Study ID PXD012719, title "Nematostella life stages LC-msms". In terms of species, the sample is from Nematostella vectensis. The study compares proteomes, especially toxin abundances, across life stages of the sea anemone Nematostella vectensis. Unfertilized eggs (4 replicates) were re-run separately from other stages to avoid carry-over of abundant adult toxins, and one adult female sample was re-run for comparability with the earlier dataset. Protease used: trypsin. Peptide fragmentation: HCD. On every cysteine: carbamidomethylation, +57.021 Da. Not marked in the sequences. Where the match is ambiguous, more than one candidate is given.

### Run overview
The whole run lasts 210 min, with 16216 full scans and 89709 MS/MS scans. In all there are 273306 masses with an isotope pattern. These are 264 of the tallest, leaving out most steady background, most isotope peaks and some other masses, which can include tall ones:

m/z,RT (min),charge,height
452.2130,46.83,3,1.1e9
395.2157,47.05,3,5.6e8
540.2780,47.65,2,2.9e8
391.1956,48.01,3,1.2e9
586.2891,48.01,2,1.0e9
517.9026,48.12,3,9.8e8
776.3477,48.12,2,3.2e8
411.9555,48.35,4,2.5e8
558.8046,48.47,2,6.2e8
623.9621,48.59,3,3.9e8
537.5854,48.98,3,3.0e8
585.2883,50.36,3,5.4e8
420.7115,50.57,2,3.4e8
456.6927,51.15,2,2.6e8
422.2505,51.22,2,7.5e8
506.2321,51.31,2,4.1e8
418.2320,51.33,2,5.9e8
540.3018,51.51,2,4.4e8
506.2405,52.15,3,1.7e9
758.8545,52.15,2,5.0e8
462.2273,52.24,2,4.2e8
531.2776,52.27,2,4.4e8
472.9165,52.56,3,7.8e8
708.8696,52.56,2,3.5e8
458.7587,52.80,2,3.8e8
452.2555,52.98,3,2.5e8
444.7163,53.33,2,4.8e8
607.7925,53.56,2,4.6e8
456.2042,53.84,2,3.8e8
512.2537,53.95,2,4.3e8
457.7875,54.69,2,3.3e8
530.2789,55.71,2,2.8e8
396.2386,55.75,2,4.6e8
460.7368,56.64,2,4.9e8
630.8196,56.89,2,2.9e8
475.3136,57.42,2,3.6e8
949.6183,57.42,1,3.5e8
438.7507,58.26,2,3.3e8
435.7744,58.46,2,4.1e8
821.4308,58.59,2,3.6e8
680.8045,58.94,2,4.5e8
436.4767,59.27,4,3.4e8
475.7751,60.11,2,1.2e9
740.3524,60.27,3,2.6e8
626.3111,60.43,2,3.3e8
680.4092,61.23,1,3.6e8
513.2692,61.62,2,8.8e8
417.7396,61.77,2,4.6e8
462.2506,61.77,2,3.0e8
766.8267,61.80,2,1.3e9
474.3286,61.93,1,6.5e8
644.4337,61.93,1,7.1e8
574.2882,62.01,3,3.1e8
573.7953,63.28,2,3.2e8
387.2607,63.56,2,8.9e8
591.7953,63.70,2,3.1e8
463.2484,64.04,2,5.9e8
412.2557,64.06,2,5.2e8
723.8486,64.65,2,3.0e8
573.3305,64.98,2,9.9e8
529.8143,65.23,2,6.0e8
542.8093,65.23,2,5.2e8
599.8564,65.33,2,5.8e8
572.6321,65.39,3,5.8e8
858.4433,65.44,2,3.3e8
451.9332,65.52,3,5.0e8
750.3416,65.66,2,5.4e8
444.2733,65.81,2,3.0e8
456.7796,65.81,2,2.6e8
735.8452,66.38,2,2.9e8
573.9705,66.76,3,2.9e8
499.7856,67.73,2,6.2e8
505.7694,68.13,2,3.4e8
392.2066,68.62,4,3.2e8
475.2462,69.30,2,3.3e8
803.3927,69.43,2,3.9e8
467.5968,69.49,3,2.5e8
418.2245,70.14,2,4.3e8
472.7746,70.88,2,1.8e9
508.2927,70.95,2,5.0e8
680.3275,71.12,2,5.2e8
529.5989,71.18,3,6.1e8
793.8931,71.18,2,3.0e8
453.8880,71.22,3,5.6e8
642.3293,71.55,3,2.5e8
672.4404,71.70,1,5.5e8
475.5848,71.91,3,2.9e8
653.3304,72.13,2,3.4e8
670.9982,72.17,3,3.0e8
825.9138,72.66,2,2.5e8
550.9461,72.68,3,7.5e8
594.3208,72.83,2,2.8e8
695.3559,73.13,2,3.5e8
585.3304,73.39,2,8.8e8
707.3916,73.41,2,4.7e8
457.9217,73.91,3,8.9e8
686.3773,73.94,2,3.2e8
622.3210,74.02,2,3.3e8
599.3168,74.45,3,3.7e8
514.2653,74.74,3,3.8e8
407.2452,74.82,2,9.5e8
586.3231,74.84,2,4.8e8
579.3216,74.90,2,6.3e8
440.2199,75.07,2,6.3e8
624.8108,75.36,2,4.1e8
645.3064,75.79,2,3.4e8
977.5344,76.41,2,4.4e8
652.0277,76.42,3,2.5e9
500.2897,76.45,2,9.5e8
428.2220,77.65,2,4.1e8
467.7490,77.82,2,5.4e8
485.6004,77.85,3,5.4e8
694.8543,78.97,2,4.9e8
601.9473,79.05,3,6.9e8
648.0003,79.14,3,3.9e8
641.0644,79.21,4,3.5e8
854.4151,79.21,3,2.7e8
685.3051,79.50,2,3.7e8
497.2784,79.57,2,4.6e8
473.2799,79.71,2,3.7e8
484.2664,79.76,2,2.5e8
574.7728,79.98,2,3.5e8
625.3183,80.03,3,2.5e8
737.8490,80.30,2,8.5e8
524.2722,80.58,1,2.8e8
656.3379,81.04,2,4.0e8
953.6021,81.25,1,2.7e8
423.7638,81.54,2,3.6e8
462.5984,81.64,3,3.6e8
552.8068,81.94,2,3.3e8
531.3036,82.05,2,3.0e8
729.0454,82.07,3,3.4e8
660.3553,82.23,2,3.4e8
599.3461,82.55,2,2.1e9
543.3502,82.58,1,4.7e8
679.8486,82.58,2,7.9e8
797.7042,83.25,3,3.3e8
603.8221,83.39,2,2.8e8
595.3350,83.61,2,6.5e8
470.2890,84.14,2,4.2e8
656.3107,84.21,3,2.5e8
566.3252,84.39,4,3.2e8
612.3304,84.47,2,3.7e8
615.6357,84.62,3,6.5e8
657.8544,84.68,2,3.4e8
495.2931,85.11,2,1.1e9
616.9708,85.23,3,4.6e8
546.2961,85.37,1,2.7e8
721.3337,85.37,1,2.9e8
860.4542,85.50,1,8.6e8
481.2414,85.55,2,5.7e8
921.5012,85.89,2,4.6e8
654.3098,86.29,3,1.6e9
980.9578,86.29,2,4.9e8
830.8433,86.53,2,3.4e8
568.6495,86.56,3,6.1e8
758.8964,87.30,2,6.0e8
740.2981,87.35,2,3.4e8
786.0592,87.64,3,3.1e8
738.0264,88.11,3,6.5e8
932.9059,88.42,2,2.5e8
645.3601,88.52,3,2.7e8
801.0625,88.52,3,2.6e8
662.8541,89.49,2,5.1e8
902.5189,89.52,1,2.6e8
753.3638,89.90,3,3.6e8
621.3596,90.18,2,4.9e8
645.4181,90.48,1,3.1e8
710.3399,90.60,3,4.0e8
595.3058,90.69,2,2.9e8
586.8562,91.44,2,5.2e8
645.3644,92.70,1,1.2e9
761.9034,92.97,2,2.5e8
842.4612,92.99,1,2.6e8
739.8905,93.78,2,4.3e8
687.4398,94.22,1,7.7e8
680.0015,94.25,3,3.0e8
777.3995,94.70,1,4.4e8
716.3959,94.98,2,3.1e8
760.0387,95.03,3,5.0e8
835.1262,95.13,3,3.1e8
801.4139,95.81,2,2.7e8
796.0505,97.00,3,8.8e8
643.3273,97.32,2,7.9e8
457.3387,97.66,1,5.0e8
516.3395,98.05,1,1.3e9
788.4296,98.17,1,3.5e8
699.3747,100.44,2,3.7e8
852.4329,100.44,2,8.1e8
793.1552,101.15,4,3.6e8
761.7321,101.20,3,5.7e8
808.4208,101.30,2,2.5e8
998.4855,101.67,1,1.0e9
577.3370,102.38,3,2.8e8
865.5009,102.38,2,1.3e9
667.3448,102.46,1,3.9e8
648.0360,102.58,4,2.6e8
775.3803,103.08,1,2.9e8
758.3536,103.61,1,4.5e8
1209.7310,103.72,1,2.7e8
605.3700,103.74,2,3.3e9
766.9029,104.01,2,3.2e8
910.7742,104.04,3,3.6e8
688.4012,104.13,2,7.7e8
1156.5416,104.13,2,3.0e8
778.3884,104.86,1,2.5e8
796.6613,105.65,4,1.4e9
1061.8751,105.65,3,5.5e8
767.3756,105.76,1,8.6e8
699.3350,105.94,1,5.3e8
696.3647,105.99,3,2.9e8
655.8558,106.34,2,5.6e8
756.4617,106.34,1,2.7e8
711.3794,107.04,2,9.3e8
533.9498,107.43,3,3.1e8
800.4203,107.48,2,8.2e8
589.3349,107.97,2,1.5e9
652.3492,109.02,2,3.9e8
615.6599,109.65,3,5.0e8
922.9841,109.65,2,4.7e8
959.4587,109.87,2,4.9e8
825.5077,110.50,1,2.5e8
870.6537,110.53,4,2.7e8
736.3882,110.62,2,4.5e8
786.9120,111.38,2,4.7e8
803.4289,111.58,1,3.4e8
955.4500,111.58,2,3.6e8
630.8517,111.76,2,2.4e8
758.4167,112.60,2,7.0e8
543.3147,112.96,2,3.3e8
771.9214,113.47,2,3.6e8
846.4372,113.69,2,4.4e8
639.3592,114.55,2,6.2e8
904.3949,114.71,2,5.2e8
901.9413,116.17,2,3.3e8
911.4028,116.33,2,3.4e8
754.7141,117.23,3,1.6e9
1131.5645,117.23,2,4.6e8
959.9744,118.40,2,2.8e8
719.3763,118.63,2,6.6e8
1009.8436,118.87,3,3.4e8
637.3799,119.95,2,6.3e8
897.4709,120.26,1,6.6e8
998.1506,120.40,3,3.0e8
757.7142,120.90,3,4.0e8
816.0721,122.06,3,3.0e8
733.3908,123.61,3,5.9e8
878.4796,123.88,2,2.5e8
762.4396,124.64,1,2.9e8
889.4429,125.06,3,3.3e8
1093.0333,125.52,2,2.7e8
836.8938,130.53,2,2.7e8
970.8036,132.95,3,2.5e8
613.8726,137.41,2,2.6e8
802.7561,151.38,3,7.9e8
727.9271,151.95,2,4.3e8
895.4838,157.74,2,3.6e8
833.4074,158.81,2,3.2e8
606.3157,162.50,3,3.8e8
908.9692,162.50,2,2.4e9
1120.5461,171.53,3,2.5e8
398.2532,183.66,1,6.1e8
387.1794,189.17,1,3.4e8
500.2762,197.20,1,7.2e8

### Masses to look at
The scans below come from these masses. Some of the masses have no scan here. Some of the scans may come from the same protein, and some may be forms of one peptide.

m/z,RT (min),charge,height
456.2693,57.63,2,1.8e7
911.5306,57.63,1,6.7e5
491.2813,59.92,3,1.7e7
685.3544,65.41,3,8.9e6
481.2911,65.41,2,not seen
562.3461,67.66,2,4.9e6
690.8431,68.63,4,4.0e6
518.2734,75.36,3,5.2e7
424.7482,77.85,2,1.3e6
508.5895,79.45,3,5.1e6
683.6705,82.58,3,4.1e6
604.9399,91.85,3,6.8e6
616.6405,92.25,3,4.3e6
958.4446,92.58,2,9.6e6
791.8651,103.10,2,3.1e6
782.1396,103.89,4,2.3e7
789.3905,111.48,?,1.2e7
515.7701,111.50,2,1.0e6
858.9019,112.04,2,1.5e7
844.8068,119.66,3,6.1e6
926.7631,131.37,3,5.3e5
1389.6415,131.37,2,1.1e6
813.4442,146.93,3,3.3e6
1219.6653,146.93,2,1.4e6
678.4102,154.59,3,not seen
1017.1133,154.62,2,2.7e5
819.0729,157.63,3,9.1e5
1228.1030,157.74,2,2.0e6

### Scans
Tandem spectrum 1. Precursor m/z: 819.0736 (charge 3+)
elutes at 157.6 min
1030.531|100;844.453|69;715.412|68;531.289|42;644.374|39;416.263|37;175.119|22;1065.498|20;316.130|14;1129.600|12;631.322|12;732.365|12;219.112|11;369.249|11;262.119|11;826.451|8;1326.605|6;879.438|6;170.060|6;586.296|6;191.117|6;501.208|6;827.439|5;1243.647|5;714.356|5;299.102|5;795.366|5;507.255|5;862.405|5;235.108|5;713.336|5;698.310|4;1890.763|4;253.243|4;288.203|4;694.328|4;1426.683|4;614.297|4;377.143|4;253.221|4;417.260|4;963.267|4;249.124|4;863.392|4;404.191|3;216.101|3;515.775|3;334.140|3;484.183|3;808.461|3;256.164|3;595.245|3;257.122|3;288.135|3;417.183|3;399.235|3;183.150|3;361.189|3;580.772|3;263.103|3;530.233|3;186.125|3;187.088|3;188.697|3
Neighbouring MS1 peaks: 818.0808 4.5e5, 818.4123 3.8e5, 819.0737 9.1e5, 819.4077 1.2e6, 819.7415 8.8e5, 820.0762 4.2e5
Peaks accounted for:
| m/z | ion |
|---|---|
| 175.119 | y1 |
| 288.203 | y2 |
| 416.263 | y3 |
| 531.289 | y4 |
| 644.374 | y5 |
| 715.412 | y6 |
| 844.453 | y7 |
| 1030.531 | y8 |
| 515.775 | y8++ |
| 1129.600 | y9 |
| 1243.647 | y10 |
| 219.112 | b2 |
| 404.191 | b4 |
| 631.322 | b6 |
| 732.365 | b7 |
| 879.438 | b8 |
| 1065.498 | b10 |
| 1326.605 | b12 |
| 399.235 | y3-NH3 |
| 826.451 | y7-H2O |
| 507.255 | y8-NH3++ |
| 501.208 | b5-NH3 |
| 614.297 | b6-NH3 |
| 714.356 | b7-H2O |
| 862.405 | b8-NH3 |
| 191.117 | a2 |
| 235.108 | internal DF-CO |
| 249.124 | internal TF |
| 262.119 | internal FN |
| 263.103 | internal DF |
| 288.135 | internal WE-CO |
| 316.130 | internal WE |
| 334.140 | internal FAD |
| 361.189 | internal FNV |
| 377.143 | internal DFN |
Putative IDs:
  FAGQNLTFADFNVWEALDQLR: 0.99

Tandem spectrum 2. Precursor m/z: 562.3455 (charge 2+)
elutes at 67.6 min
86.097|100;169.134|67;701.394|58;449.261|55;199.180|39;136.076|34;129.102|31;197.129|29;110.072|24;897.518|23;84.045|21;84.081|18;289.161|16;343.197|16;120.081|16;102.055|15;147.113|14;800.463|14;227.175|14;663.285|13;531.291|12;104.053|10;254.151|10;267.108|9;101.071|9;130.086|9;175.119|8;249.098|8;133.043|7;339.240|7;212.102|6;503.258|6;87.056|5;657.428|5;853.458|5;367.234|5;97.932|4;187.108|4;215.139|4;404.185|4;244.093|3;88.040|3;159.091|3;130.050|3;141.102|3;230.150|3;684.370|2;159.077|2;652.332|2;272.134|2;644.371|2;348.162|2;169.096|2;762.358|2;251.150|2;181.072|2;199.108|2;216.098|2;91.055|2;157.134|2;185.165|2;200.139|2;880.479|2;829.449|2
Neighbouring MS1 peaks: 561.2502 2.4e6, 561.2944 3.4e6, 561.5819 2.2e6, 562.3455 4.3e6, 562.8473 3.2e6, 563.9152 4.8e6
Peaks accounted for:
| m/z | ion |
|---|---|
| 147.113 | y1 |
| 531.291 | y5 |
| 644.371 | y6 |
| 701.394 | y7 |
| 800.463 | y8 |
| 897.518 | y9 |
| 449.261 | y9++ |
| 227.175 | b2 |
| 129.102 | y1-H2O |
| 130.086 | y1-NH3 |
| 343.197 | y3-NH3 |
| 684.370 | y7-NH3 |
| 199.180 | a2 |
| 169.134 | internal PV-CO |
| 197.129 | internal PV |
| 254.151 | internal PVG |
| 367.234 | internal IPVG |
| 84.081 | immonium K-NH3 |
| 86.097 | immonium L/I |
| 87.056 | immonium N |
Putative IDs:
  IIPVGIGNNVK: 0.95

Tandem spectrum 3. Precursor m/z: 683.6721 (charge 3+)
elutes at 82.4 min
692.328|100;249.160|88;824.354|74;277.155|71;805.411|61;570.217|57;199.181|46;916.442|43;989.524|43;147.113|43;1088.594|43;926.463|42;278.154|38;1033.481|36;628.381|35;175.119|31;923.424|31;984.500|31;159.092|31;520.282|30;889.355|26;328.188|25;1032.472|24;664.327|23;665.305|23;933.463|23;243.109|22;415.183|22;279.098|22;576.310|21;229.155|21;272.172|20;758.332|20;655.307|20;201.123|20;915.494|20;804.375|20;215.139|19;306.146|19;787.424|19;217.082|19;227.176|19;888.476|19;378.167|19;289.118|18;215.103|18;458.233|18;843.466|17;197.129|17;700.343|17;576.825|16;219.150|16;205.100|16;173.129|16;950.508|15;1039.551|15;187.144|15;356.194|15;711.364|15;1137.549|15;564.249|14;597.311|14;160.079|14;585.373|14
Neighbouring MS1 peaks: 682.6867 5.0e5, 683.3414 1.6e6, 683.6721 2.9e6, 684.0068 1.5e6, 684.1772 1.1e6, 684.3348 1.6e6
Peaks accounted for:
| m/z | ion |
|---|---|
| 147.113 | y1 |
| 278.154 | y2 |
| 520.282 | y4 |
| 692.328 | y6 |
| 805.411 | y7 |
| 933.463 | y8 |
| 227.176 | b2 |
| 984.500 | b10 |
| 916.442 | y8-NH3 |
| 458.233 | y8-H2O++ |
| 199.181 | a2 |
| 415.183 | internal LGDE |
Putative IDs:
  IIKPSDTDGGMQLGDEIMK picked at isotope +1: 0.90

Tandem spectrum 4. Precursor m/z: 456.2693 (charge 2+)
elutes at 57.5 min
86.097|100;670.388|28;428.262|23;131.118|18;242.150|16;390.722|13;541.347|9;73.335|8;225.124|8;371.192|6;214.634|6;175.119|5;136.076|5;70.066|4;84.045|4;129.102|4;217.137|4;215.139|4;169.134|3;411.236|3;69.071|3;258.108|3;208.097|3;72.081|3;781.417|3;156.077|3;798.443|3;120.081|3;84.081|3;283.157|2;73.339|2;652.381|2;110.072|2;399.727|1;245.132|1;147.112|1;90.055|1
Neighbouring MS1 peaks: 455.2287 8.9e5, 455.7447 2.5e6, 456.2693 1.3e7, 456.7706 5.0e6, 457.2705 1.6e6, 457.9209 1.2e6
Peaks accounted for:
| m/z | ion |
|---|---|
| 175.119 | y1 |
| 428.262 | y4 |
| 214.634 | y4++ |
| 541.347 | y5 |
| 670.388 | y6 |
| 798.443 | y7 |
| 399.727 | y7++ |
| 242.150 | b2 |
| 371.192 | b3 |
| 411.236 | y4-NH3 |
| 652.381 | y6-H2O |
| 781.417 | y7-NH3 |
| 390.722 | y7-H2O++ |
| 225.124 | b2-NH3 |
| 258.108 | internal QE |
| 70.066 | immonium P |
| 72.081 | immonium V |
| 84.045 | immonium E-H2O |
| 86.097 | immonium L/I |
Putative IDs:
  IQELPGVR: 0.99

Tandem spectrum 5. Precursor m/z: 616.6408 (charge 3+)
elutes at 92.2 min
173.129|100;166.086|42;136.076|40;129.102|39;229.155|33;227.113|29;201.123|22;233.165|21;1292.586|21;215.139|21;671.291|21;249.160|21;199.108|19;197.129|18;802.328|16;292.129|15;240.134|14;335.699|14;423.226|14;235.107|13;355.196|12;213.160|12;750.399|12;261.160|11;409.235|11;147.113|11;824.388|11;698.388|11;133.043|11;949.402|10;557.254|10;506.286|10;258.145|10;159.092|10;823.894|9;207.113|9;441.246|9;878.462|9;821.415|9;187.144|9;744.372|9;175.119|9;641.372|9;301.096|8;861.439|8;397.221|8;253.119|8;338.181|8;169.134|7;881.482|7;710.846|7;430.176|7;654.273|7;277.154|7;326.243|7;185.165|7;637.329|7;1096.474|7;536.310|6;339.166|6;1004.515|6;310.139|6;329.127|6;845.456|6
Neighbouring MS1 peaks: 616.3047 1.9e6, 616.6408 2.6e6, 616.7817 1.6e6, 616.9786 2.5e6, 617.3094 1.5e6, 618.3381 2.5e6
Peaks accounted for:
| m/z | ion |
|---|---|
| 147.113 | y1 |
| 423.226 | y3 |
| 536.310 | y4 |
| 750.399 | y6 |
| 878.462 | y7 |
| 201.123 | b2 |
| 338.181 | b3 |
| 637.329 | b6 |
| 129.102 | y1-H2O |
| 258.145 | y2-H2O |
| 861.439 | y7-NH3 |
| 821.415 | b8-H2O |
| 173.129 | a2 |
Putative IDs:
  LSHLADTTMQDVLFEK: 0.90

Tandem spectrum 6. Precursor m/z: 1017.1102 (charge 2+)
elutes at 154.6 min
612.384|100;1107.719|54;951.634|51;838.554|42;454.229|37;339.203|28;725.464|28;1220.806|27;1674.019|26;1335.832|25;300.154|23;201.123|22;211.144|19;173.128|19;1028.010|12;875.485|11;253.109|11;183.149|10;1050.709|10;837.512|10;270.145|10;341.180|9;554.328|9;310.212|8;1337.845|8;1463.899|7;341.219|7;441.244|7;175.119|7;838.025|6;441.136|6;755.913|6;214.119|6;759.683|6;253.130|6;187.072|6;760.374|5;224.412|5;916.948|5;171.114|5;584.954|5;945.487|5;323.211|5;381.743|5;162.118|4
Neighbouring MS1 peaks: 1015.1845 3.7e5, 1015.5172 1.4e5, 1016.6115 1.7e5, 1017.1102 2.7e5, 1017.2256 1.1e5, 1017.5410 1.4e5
Peaks accounted for:
| m/z | ion |
|---|---|
| 175.119 | y1 |
| 612.384 | y6 |
| 725.464 | y7 |
| 838.554 | y8 |
| 951.634 | y9 |
| 1050.709 | y10 |
| 1107.719 | y11 |
| 1220.806 | y12 |
| 1335.832 | y13 |
| 1463.899 | y14 |
| 1674.019 | y16 |
| 837.512 | y16++ |
| 201.123 | b2 |
| 270.145 | b3-H2O |
| 341.180 | b4-H2O |
| 173.128 | a2 |
| 171.114 | internal LG |
| 183.149 | internal PL-CO |
| 211.144 | internal PL |
| 310.212 | internal IPV |
| 339.203 | internal PLQ |
| 341.219 | internal VALG |
| 454.229 | internal PLQD |
Putative IDs:
  SLSAPLQDLGVLIIPVALGR picked at isotope +1: 0.99

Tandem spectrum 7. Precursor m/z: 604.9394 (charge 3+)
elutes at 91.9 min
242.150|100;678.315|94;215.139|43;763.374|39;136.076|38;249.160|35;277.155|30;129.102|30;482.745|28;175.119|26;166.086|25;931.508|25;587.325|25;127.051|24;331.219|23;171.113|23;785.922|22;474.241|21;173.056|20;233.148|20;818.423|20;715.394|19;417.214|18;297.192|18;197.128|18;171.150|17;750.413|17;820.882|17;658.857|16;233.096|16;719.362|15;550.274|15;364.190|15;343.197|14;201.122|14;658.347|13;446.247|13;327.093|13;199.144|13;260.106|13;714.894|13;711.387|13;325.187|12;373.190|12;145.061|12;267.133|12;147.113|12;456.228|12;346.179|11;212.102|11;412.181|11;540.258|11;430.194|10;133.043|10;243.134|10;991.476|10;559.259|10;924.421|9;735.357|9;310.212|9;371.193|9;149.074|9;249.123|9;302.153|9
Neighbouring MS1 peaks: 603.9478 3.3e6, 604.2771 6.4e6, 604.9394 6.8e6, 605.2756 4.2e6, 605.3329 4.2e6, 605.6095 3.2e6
Peaks accounted for:
| m/z | ion |
|---|---|
| 175.119 | y1 |
| 331.219 | y2 |
| 446.247 | y3 |
| 482.745 | y7++ |
| 540.258 | y8++ |
| 678.315 | y10++ |
| 763.374 | y12++ |
| 820.882 | y13++ |
| 173.056 | b2 |
| 818.423 | y6-NH3 |
| 327.093 | b4-H2O |
| 145.061 | a2 |
Putative IDs:
  GDDGIFEDEFIEDRR: 0.99

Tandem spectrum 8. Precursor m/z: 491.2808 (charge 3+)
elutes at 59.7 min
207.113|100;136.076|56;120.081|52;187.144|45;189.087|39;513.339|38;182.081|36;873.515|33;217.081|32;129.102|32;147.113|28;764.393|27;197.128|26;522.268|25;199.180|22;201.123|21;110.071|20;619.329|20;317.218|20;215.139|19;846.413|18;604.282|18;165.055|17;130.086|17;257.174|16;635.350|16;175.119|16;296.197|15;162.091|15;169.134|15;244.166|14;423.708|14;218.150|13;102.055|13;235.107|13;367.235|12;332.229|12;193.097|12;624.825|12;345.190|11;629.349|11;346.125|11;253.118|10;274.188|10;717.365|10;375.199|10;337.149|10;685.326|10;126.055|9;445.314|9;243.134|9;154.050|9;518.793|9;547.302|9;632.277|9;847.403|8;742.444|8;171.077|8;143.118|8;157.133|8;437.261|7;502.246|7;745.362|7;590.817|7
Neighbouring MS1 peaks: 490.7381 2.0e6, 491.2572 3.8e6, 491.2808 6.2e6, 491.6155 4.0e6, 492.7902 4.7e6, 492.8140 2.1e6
Peaks accounted for:
| m/z | ion |
|---|---|
| 147.113 | y1 |
| 218.150 | y2 |
| 317.218 | y3 |
| 513.339 | y5 |
| 257.174 | y5++ |
| 629.349 | y11++ |
| 215.139 | b2 |
| 604.282 | b5 |
| 717.365 | b6 |
| 846.413 | b7 |
| 423.708 | b7++ |
| 129.102 | y1-H2O |
| 130.086 | y1-NH3 |
| 201.123 | y2-NH3 |
| 197.128 | b2-H2O |
| 187.144 | a2 |
| 296.197 | internal PVV |
| 367.235 | internal PVVA |
| 102.055 | immonium E |
| 110.071 | immonium H |
Putative IDs:
  TIHHDLELPVVAK: 0.99

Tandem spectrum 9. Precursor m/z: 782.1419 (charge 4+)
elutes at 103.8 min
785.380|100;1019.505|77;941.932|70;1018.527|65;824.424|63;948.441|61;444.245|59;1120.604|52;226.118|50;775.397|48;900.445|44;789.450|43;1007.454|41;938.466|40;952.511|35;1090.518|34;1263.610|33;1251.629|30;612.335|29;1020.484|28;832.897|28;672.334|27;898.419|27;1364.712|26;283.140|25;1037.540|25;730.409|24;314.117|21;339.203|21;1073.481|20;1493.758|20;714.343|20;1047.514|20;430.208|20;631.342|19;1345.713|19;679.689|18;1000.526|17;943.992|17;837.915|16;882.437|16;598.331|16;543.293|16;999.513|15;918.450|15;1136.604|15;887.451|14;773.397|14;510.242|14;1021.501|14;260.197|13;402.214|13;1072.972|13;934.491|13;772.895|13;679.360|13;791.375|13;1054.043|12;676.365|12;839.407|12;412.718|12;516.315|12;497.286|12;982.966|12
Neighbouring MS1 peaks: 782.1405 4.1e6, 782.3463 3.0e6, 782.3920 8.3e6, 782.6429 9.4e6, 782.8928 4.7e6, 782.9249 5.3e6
Peaks accounted for:
| m/z | ion |
|---|---|
| 497.286 | y5 |
| 598.331 | y6 |
| 824.424 | y8 |
| 412.718 | y8++ |
| 938.466 | y9 |
| 1037.540 | y10 |
| 1136.604 | y11 |
| 1251.629 | y12 |
| 1364.712 | y13 |
| 1493.758 | y14 |
| 934.491 | y17++ |
| 1018.527 | y19++ |
| 679.360 | y19+++ |
| 1054.043 | y20++ |
| 714.343 | b6 |
| 785.380 | b7 |
| 948.441 | b8 |
| 510.242 | b9++ |
| 1090.518 | b10 |
| 1073.481 | b10-NH3 |
| 283.140 | internal PAN |
| 430.208 | internal PANF |
| 543.293 | internal PANFL |
| 672.334 | internal PANFLE |
| 679.689 | y19+++ iso1 |
Putative IDs:
  KQNLDDAYAAPANFLEIDVVNPETHGVGK: 0.99

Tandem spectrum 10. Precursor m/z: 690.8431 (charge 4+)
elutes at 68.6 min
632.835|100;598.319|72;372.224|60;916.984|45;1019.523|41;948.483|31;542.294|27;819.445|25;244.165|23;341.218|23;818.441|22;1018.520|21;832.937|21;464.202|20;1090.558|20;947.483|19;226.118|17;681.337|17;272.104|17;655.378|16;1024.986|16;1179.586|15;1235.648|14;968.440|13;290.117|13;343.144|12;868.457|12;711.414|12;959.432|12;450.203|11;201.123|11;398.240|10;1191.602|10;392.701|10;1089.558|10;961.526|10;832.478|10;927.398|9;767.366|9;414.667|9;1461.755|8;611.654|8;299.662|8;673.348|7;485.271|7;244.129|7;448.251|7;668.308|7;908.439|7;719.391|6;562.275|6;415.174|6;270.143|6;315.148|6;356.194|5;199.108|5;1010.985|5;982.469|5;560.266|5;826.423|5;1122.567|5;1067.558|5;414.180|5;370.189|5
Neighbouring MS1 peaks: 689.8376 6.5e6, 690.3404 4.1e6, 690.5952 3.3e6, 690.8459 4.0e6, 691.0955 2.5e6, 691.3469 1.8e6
Peaks accounted for: nothing assigned
Putative IDs: unidentified

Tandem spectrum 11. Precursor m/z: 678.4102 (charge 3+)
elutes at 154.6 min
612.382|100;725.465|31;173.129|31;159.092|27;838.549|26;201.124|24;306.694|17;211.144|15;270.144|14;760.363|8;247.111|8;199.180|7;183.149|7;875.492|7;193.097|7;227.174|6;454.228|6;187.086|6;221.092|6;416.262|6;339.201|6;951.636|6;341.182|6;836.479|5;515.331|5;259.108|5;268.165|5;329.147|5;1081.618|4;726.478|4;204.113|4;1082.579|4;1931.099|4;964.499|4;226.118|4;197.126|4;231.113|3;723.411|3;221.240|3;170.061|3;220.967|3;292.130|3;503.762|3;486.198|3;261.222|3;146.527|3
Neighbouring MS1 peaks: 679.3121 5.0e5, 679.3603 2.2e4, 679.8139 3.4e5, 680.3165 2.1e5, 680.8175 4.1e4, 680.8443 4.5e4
Peaks accounted for:
| m/z | ion |
|---|---|
| 416.262 | y4 |
| 515.331 | y5 |
| 612.382 | y6 |
| 306.694 | y6++ |
| 725.465 | y7 |
| 838.549 | y8 |
| 951.636 | y9 |
| 201.124 | b2 |
| 270.144 | b3-H2O |
| 341.182 | b4-H2O |
| 964.499 | b10-H2O |
| 173.129 | a2 |
| 183.149 | internal PL-CO |
| 197.126 | internal PV |
| 199.180 | internal LI-CO |
| 211.144 | internal PL |
| 227.174 | internal LI |
| 268.165 | internal PVA |
| 339.201 | internal PLQ |
| 454.228 | internal PLQD |
Putative IDs:
  SLSAPLQDLGVLIIPVALGR picked at isotope +1: 0.85

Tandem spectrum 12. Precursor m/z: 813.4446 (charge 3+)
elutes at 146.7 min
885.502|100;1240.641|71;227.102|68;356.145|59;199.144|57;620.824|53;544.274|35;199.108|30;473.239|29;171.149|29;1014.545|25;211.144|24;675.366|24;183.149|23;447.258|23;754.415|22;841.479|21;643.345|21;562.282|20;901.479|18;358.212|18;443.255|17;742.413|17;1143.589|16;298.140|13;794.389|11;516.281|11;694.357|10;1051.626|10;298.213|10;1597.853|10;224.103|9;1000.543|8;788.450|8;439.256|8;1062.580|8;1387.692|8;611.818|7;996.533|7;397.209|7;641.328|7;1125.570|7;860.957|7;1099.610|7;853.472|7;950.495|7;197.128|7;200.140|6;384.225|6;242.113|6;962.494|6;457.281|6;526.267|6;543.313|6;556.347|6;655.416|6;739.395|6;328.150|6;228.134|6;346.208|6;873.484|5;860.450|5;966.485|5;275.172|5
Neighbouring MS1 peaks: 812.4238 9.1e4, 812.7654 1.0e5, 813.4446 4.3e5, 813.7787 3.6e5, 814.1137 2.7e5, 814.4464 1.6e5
Peaks accounted for:
| m/z | ion |
|---|---|
| 275.172 | y2 |
| 346.208 | y3 |
| 447.258 | y4 |
| 562.282 | y5 |
| 675.366 | y6 |
| 788.450 | y7 |
| 885.502 | y8 |
| 443.255 | y8++ |
| 1014.545 | y9 |
| 1143.589 | y10 |
| 1240.641 | y11 |
| 620.824 | y11++ |
| 694.357 | y12++ |
| 1597.853 | y14 |
| 199.144 | b2 |
| 298.213 | b3 |
| 655.416 | b6 |
| 841.479 | b8 |
| 1051.626 | b10 |
| 544.274 | y5-H2O |
| 996.533 | y9-H2O |
| 1125.570 | y10-H2O |
| 611.818 | y11-H2O++ |
| 171.149 | a2 |
| 183.149 | internal PI-CO |
| 197.128 | internal VP |
| 199.108 | internal PE-CO |
| 211.144 | internal PI |
| 227.102 | internal PE |
| 356.145 | internal PEE |
| 358.212 | internal PIF |
| 397.209 | internal DAPL |
| 439.256 | internal PLLD |
| 457.281 | internal VPIF |
| 473.239 | internal PIFD |
| 641.328 | internal PIFDAP |
Putative IDs:
  VVVPIFDAPLFPEEPLLDTAQK: 0.99

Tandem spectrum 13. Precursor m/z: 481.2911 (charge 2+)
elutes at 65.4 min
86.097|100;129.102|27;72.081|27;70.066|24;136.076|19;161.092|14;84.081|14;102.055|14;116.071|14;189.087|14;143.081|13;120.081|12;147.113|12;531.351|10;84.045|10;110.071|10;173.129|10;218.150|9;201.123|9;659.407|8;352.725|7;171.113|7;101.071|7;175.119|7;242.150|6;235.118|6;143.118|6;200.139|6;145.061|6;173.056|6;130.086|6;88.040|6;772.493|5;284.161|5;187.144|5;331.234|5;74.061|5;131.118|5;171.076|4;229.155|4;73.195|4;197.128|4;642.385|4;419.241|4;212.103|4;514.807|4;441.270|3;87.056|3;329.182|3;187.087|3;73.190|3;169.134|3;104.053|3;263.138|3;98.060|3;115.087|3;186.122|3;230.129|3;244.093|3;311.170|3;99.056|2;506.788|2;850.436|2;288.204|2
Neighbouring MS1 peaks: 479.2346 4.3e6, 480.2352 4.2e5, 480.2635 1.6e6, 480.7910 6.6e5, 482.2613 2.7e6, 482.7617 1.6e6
Peaks accounted for:
| m/z | ion |
|---|---|
| 147.113 | y1 |
| 218.150 | y2 |
| 331.234 | y3 |
| 531.351 | y5 |
| 659.407 | y6 |
| 772.493 | y7 |
| 189.087 | b2 |
| 129.102 | y1-H2O |
| 130.086 | y1-NH3 |
| 200.139 | y2-H2O |
| 201.123 | y2-NH3 |
| 642.385 | y6-NH3 |
| 171.076 | b2-H2O |
| 284.161 | b3-H2O |
| 161.092 | a2 |
| 311.170 | internal LQS-H2O |
| 329.182 | internal LQS |
| 74.061 | immonium T |
| 84.045 | immonium Q-NH3 |
| 84.081 | immonium K-NH3 |
| 86.097 | immonium L/I |
| 101.071 | immonium Q |
Putative IDs:
  STLQSIIAK picked at isotope +1: 0.99

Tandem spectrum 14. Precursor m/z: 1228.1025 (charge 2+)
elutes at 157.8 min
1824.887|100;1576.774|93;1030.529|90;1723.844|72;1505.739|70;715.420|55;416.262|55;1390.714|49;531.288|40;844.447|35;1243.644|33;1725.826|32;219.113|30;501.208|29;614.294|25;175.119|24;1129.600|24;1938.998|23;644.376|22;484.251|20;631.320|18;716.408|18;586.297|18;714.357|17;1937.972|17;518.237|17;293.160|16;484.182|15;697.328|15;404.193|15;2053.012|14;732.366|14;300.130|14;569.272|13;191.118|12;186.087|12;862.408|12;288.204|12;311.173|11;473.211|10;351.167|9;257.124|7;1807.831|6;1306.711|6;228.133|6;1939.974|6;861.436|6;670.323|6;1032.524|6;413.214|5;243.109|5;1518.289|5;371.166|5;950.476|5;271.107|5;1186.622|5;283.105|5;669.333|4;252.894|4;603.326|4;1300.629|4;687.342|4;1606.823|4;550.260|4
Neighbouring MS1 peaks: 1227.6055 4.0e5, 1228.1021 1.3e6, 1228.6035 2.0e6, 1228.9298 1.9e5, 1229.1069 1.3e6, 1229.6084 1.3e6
Same neutral mass as scan 1, in a different charge state and at about the same time. The peaks in common include scan 1's y3, y4, y5, y6, y7, y8, y9 and y10.
Peaks accounted for:
| m/z | ion |
|---|---|
| 175.119 | y1 |
| 288.204 | y2 |
| 416.262 | y3 |
| 531.288 | y4 |
| 644.376 | y5 |
| 715.420 | y6 |
| 844.447 | y7 |
| 1030.529 | y8 |
| 1129.600 | y9 |
| 1243.644 | y10 |
| 1390.714 | y11 |
| 1505.739 | y12 |
| 1576.774 | y13 |
| 1723.844 | y14 |
| 1824.887 | y15 |
| 1937.972 | y16 |
| 219.113 | b2 |
| 404.193 | b4 |
| 518.237 | b5 |
| 631.320 | b6 |
| 732.366 | b7 |
| 950.476 | b9 |
| 687.342 | y11-NH3++ |
| 501.208 | b5-NH3 |
| 614.294 | b6-NH3 |
| 714.357 | b7-H2O |
| 861.436 | b8-H2O |
| 191.118 | a2 |
| 603.326 | a6 |
| 186.087 | internal GQ |
| 228.133 | internal NL |
| 243.109 | internal QN |
| 257.124 | internal AGQ |
| 300.130 | internal GQN |
| 371.166 | internal AGQN |
| 413.214 | internal GQNL |
Putative IDs:
  FAGQNLTFADFNVWEALDQLR: 0.99

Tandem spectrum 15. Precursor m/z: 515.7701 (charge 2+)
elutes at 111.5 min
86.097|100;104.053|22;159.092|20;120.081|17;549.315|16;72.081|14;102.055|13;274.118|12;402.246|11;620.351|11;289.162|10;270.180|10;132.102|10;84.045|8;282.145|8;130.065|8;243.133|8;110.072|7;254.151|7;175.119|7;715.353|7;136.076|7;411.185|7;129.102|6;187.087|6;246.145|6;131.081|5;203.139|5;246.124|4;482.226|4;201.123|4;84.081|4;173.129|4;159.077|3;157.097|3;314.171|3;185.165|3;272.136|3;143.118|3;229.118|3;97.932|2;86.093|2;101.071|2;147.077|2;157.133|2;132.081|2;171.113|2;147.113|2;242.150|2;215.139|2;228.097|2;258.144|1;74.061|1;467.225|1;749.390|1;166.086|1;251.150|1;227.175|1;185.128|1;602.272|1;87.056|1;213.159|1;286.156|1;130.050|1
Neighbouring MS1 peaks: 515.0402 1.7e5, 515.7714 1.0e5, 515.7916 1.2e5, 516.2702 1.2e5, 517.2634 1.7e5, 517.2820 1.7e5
Peaks accounted for:
| m/z | ion |
|---|---|
| 175.119 | y1 |
| 289.162 | y2 |
| 402.246 | y3 |
| 549.315 | y4 |
| 620.351 | y5 |
| 749.390 | y6 |
| 282.145 | b3 |
| 411.185 | b4 |
| 482.226 | b5 |
| 272.136 | y2-NH3 |
| 84.045 | a1 |
| 254.151 | a3 |
| 143.118 | internal GL-CO |
| 171.113 | internal GL |
| 215.139 | internal LE-CO |
| 243.133 | internal LE |
| 314.171 | internal LEA |
| 86.097 | immonium L/I |
| 87.056 | immonium N |
| 101.071 | immonium Q |
| 102.055 | immonium E |
| 120.081 | immonium F |
Putative IDs:
  [-17.0265]-QGLEAFINR: 0.99

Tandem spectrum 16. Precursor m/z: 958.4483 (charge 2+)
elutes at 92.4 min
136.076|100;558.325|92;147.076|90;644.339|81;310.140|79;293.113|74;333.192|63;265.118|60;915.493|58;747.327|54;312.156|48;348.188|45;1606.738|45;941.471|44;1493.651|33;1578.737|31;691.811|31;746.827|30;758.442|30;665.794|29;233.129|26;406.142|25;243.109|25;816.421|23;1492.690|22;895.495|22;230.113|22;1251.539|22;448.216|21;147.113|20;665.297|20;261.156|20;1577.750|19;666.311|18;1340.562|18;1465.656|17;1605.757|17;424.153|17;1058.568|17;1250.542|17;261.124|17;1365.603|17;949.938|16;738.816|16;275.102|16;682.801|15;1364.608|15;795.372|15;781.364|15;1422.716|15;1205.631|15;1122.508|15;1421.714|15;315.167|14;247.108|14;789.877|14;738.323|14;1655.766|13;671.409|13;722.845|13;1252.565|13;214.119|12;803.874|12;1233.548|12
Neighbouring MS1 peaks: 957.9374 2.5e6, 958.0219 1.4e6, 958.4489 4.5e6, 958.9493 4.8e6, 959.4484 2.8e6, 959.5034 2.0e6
Peaks accounted for:
| m/z | ion |
|---|---|
| 147.113 | y1 |
| 261.156 | y2 |
| 348.188 | y3 |
| 558.325 | y5 |
| 671.409 | y6 |
| 758.442 | y7 |
| 895.495 | y8 |
| 1058.568 | y9 |
| 1205.631 | y10 |
| 1421.714 | y12 |
| 293.113 | b2 |
| 424.153 | b3 |
| 803.874 | y14-NH3++ |
| 275.102 | b2-H2O |
| 406.142 | b3-H2O |
| 1340.562 | b11-H2O |
| 265.118 | a2 |
| 949.938 | precursor-NH3++ |
| 315.167 | internal ISN |
| 136.076 | immonium Y |
| 1422.716 | y12 iso1 |
Putative IDs:
  EYMASEFYHSLPISNK: 0.99

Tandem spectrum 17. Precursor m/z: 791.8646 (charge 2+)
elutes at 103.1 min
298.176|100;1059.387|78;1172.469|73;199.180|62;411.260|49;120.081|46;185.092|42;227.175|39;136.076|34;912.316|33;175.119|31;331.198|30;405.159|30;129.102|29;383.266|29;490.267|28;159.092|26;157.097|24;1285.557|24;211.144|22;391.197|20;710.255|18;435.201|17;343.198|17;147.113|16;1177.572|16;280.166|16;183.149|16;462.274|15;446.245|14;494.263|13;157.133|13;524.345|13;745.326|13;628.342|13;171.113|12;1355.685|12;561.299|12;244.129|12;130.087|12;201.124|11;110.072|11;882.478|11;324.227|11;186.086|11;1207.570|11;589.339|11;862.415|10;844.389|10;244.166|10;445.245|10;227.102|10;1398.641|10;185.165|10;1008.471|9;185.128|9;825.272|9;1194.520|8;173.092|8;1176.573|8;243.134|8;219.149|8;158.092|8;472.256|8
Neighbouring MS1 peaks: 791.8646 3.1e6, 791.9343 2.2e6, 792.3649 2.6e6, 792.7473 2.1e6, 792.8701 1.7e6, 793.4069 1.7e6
Peaks accounted for:
| m/z | ion |
|---|---|
| 175.119 | y1 |
| 435.201 | y3 |
| 710.255 | y5 |
| 912.316 | y7 |
| 1059.387 | y8 |
| 1172.469 | y9 |
| 1285.557 | y10 |
| 1398.641 | y11 |
| 185.092 | b2 |
| 298.176 | b3 |
| 411.260 | b4 |
| 524.345 | b5 |
| 158.092 | y1-NH3 |
| 280.166 | b3-H2O |
| 157.097 | a2 |
| 383.266 | a4 |
| 183.149 | internal PL-CO |
| 199.180 | internal LI-CO |
| 211.144 | internal PL |
| 227.175 | internal LI |
| 324.227 | internal PLI |
| 120.081 | immonium F |
Putative IDs:
  SPLIIFSDCDMER: 0.99

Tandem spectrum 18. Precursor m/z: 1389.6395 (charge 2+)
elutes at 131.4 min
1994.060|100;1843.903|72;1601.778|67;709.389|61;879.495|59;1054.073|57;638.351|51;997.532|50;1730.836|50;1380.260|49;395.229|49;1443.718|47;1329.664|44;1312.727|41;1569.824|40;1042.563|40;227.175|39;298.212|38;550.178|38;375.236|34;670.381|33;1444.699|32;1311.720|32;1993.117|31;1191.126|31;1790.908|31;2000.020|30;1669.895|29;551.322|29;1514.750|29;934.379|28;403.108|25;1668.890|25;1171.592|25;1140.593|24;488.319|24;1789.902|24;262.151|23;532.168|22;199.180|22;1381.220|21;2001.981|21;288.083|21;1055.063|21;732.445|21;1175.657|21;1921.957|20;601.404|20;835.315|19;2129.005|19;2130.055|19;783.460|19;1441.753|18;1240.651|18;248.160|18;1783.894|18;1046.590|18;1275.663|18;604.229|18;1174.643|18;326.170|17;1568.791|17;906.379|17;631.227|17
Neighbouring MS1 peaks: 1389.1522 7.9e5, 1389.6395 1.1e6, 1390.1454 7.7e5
Peaks accounted for:
| m/z | ion |
|---|---|
| 248.160 | y2 |
| 395.229 | y3 |
| 551.322 | y5 |
| 638.351 | y6 |
| 709.389 | y7 |
| 879.495 | y9 |
| 1042.563 | y10 |
| 1171.592 | y11 |
| 1329.664 | y13 |
| 1443.718 | y14 |
| 1514.750 | y15 |
| 1601.778 | y16 |
| 1730.836 | y17 |
| 1843.903 | y18 |
| 2000.020 | y20 |
| 2129.005 | y21 |
| 550.178 | b5 |
| 835.315 | b8 |
| 934.379 | b9 |
| 532.168 | b5-H2O |
| 631.227 | b6-H2O |
| 906.379 | a9 |
| 288.083 | internal DDG |
| 403.108 | internal DDGD |
Putative IDs:
  FDDGDVEGVLESANGTEYGLASGVFTK picked at isotope +1: 0.99

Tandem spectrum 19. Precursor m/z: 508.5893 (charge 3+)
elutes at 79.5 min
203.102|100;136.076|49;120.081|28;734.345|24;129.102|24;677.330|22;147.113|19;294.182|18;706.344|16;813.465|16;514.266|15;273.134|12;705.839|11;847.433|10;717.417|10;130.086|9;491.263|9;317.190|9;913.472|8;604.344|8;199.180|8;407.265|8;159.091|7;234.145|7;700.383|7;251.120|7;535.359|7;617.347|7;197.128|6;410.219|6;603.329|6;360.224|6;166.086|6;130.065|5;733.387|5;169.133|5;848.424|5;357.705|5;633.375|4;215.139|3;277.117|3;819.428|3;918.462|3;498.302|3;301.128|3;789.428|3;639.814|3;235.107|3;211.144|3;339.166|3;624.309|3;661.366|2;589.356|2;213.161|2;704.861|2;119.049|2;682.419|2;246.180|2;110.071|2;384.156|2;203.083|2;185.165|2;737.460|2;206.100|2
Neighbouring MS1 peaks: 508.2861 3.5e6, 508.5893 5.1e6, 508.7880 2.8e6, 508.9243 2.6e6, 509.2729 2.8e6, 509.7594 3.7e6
Peaks accounted for:
| m/z | ion |
|---|---|
| 147.113 | y1 |
| 294.182 | y2 |
| 514.266 | y4 |
| 624.309 | y10++ |
| 705.839 | y11++ |
| 677.330 | b5 |
| 339.166 | b5++ |
| 734.345 | b6 |
| 847.433 | b7 |
| 129.102 | y1-H2O |
| 130.086 | y1-NH3 |
| 384.156 | internal YGY |
| 120.081 | immonium F |
| 136.076 | immonium Y |
| 706.344 | y11++ iso1 |
Putative IDs:
  IYRDEGLYGYFK: 0.99

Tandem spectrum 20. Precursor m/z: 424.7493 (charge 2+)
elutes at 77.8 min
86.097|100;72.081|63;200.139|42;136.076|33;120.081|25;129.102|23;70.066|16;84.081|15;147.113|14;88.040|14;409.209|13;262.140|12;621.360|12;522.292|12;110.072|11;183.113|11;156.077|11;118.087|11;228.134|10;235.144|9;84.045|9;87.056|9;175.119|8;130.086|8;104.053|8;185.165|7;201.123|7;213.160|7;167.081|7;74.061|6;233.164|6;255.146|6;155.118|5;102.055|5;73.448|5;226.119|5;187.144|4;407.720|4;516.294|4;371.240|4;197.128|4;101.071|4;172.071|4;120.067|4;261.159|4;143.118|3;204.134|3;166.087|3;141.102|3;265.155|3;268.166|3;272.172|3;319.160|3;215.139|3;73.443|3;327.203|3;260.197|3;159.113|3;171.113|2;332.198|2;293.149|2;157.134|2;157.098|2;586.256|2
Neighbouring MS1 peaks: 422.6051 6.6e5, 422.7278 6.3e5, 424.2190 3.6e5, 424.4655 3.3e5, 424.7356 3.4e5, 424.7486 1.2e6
Peaks accounted for:
| m/z | ion |
|---|---|
| 147.113 | y1 |
| 262.140 | y2 |
| 409.209 | y3 |
| 522.292 | y4 |
| 621.360 | y5 |
| 157.098 | b2 |
| 228.134 | b3 |
| 327.203 | b4 |
| 130.086 | y1-NH3 |
| 129.102 | a2 |
| 200.139 | a3 |
| 143.118 | internal VA-CO |
| 171.113 | internal VA |
| 185.165 | internal VI-CO |
| 213.160 | internal VI |
| 233.164 | internal IF-CO |
| 261.159 | internal IF |
| 72.081 | immonium V |
| 84.081 | immonium K-NH3 |
| 86.097 | immonium L/I |
| 88.040 | immonium D |
| 120.081 | immonium F |
Putative IDs:
  GVAVIFDK: 0.85

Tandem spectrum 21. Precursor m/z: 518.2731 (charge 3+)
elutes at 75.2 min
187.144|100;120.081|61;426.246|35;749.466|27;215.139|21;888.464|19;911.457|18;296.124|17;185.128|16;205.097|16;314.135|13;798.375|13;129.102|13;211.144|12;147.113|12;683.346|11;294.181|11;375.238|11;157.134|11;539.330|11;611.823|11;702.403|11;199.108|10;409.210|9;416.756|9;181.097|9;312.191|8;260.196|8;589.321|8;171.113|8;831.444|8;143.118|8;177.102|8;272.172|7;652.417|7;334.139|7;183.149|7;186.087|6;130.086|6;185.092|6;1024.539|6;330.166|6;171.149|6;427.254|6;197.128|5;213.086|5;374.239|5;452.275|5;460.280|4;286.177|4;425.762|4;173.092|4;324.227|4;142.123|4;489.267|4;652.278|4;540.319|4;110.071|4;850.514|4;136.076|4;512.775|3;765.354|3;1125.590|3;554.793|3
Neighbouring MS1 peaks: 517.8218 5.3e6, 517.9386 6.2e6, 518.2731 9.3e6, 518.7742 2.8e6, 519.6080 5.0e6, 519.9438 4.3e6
Peaks accounted for:
| m/z | ion |
|---|---|
| 147.113 | y1 |
| 260.196 | y2 |
| 374.239 | y3 |
| 489.267 | y4 |
| 683.346 | y6 |
| 798.375 | y7 |
| 911.457 | y8 |
| 1024.539 | y9 |
| 512.775 | y9++ |
| 1125.590 | y10 |
| 611.823 | y11++ |
| 215.139 | b2 |
| 330.166 | b3 |
| 129.102 | y1-H2O |
| 130.086 | y1-NH3 |
| 197.128 | b2-H2O |
| 409.210 | b4-H2O |
| 187.144 | a2 |
| 294.181 | internal PTI-H2O |
| 296.124 | internal DPT-H2O |
| 312.191 | internal PTI |
| 314.135 | internal DPT |
| 110.071 | immonium H |
Putative IDs:
  TLDPTILDGHDNLK picked at isotope +1: 0.99

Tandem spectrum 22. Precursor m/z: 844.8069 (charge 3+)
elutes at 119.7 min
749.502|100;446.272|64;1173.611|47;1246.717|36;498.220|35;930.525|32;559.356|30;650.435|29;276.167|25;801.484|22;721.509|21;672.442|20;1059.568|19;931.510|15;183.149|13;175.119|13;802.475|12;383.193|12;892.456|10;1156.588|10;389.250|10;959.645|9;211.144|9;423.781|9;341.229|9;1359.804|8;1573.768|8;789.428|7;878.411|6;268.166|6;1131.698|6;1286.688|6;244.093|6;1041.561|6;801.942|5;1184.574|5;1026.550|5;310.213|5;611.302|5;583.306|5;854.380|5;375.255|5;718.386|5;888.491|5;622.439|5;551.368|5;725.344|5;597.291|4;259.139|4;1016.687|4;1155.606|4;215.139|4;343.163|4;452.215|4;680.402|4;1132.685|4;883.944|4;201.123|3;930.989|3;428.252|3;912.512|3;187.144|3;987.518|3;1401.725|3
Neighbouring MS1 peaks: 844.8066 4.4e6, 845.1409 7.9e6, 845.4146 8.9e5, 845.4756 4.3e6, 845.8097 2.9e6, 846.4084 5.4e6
Peaks accounted for:
| m/z | ion |
|---|---|
| 175.119 | y1 |
| 276.167 | y2 |
| 389.250 | y3 |
| 446.272 | y4 |
| 559.356 | y5 |
| 672.442 | y6 |
| 801.484 | y7 |
| 930.525 | y8 |
| 1059.568 | y9 |
| 1173.611 | y10 |
| 1286.688 | y11 |
| 1401.725 | y12 |
| 1573.768 | y14 |
| 892.456 | y16++ |
| 341.229 | b3 |
| 551.368 | b5 |
| 650.435 | b6 |
| 749.502 | b7 |
| 375.255 | b7++ |
| 423.781 | b8++ |
| 959.645 | b9 |
| 1131.698 | b11 |
| 1246.717 | b12 |
| 1359.804 | b13 |
| 680.402 | b13++ |
| 801.942 | b15++ |
| 930.989 | b17++ |
| 259.139 | y2-NH3 |
| 912.512 | y8-H2O |
| 1041.561 | y9-H2O |
| 1155.606 | y10-H2O |
| 1156.588 | y10-NH3 |
| 883.944 | y16-NH3++ |
| 622.439 | a6 |
| 721.509 | a7 |
| 183.149 | internal PI-CO |
| 187.144 | internal IT-CO |
| 211.144 | internal PI |
| 215.139 | internal IT |
| 244.093 | internal NE |
| 268.166 | internal PLG |
| 310.213 | internal PIV |
| 343.163 | internal DIN |
| 383.193 | internal PLGD |
| 498.220 | internal PLGDD |
| 611.302 | internal PLGDDI |
Putative IDs:
  AIRPIVVPLGDDINEEELLGITR: 0.99

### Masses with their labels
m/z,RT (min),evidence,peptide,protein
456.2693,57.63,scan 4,IQELPGVR,glutathione transferase (A7S182)
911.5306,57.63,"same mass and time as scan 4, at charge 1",IQELPGVR,glutathione transferase (A7S182)
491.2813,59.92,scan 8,TIHHDLELPVVAK,Mitochondrial carrier protein (A7SR69)
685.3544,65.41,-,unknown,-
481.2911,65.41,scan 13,STLQSIIAK picked at isotope +1,Uncharacterized protein (A7RKC9)
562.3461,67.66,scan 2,IIPVGIGNNVK,Uncharacterized protein (A7RKC9)
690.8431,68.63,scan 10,unknown,-
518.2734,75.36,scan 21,TLDPTILDGHDNLK picked at isotope +1,glutathione transferase (A7S182)
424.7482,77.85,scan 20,GVAVIFDK,Uncharacterized protein (A7RKC9)
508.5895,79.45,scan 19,IYRDEGLYGYFK,Mitochondrial carrier protein (A7SR69)
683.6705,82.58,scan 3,IIKPSDTDGGMQLGDEIMK picked at isotope +1,Uncharacterized protein (A7RKC9)
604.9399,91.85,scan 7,GDDGIFEDEFIEDRR,Sorting nexin-3 (A7SD93)
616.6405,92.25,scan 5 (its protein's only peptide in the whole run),LSHLADTTMQDVLFEK,Uncharacterized protein (A7RSW1) (rests on one peptide)
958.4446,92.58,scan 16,EYMASEFYHSLPISNK,glutathione transferase (A7S182)
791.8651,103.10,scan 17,SPLIIFSDCDMER,10-formyltetrahydrofolate dehydrogenase (A7RQR3)
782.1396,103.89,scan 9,KQNLDDAYAAPANFLEIDVVNPETHGVGK,Sorting nexin-3 (A7SD93)
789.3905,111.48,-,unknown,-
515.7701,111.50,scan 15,[-17.0265]-QGLEAFINR,Sorting nexin-3 (A7SD93)
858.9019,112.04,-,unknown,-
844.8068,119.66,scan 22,AIRPIVVPLGDDINEEELLGITR,Uncharacterized protein (A7RKC9)
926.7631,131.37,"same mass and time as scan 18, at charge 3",FDDGDVEGVLESANGTEYGLASGVFTK picked at isotope +1,10-formyltetrahydrofolate dehydrogenase (A7RQR3)
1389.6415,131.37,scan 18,FDDGDVEGVLESANGTEYGLASGVFTK picked at isotope +1,10-formyltetrahydrofolate dehydrogenase (A7RQR3)
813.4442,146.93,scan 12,VVVPIFDAPLFPEEPLLDTAQK,Uncharacterized protein (A7RKC9)
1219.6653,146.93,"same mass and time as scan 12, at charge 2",VVVPIFDAPLFPEEPLLDTAQK,Uncharacterized protein (A7RKC9)
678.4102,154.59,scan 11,SLSAPLQDLGVLIIPVALGR picked at isotope +1,Uncharacterized protein (A7RKC9)
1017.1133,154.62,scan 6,SLSAPLQDLGVLIIPVALGR picked at isotope +1,Uncharacterized protein (A7RKC9)
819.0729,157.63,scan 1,FAGQNLTFADFNVWEALDQLR,glutathione transferase (A7S182)
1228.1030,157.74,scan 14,FAGQNLTFADFNVWEALDQLR,glutathione transferase (A7S182)

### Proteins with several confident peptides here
- Scans 1, 4, 14, 16 and 21: 4 peptides of glutathione transferase (NEMVEDRAFT_v1g226731, A7S182). These scans cover residues 149-183 and 189-212 of its 227 residues.
- Scans 2, 3, 6, 11, 12, 13, 20 and 22: 7 peptides of Uncharacterized protein (NEMVEDRAFT_v1g238912, A7RKC9). These scans cover residues 682-701, 846-853, 1862-1870, 1975-1985, 2703-2725, 2730-2748 and 2861-2882 of its 3546 residues.
- Scans 7, 9 and 15: 3 peptides of Sorting nexin-3 (NEMVEDRAFT_v1g244464, A7SD93). These scans cover residues 21-49 and 111-134 of its 168 residues.
- Scans 8 and 19: 2 peptides of Mitochondrial carrier protein (NEMVEDRAFT_v1g128500, A7SR69). These scans cover residues 44-55 and 190-202 of its 291 residues.
- Scans 17 and 18: 2 peptides of 10-formyltetrahydrofolate dehydrogenase (NEMVEDRAFT_v1g200699, A7RQR3). These scans cover residues 650-662 and 787-813 of its 874 residues.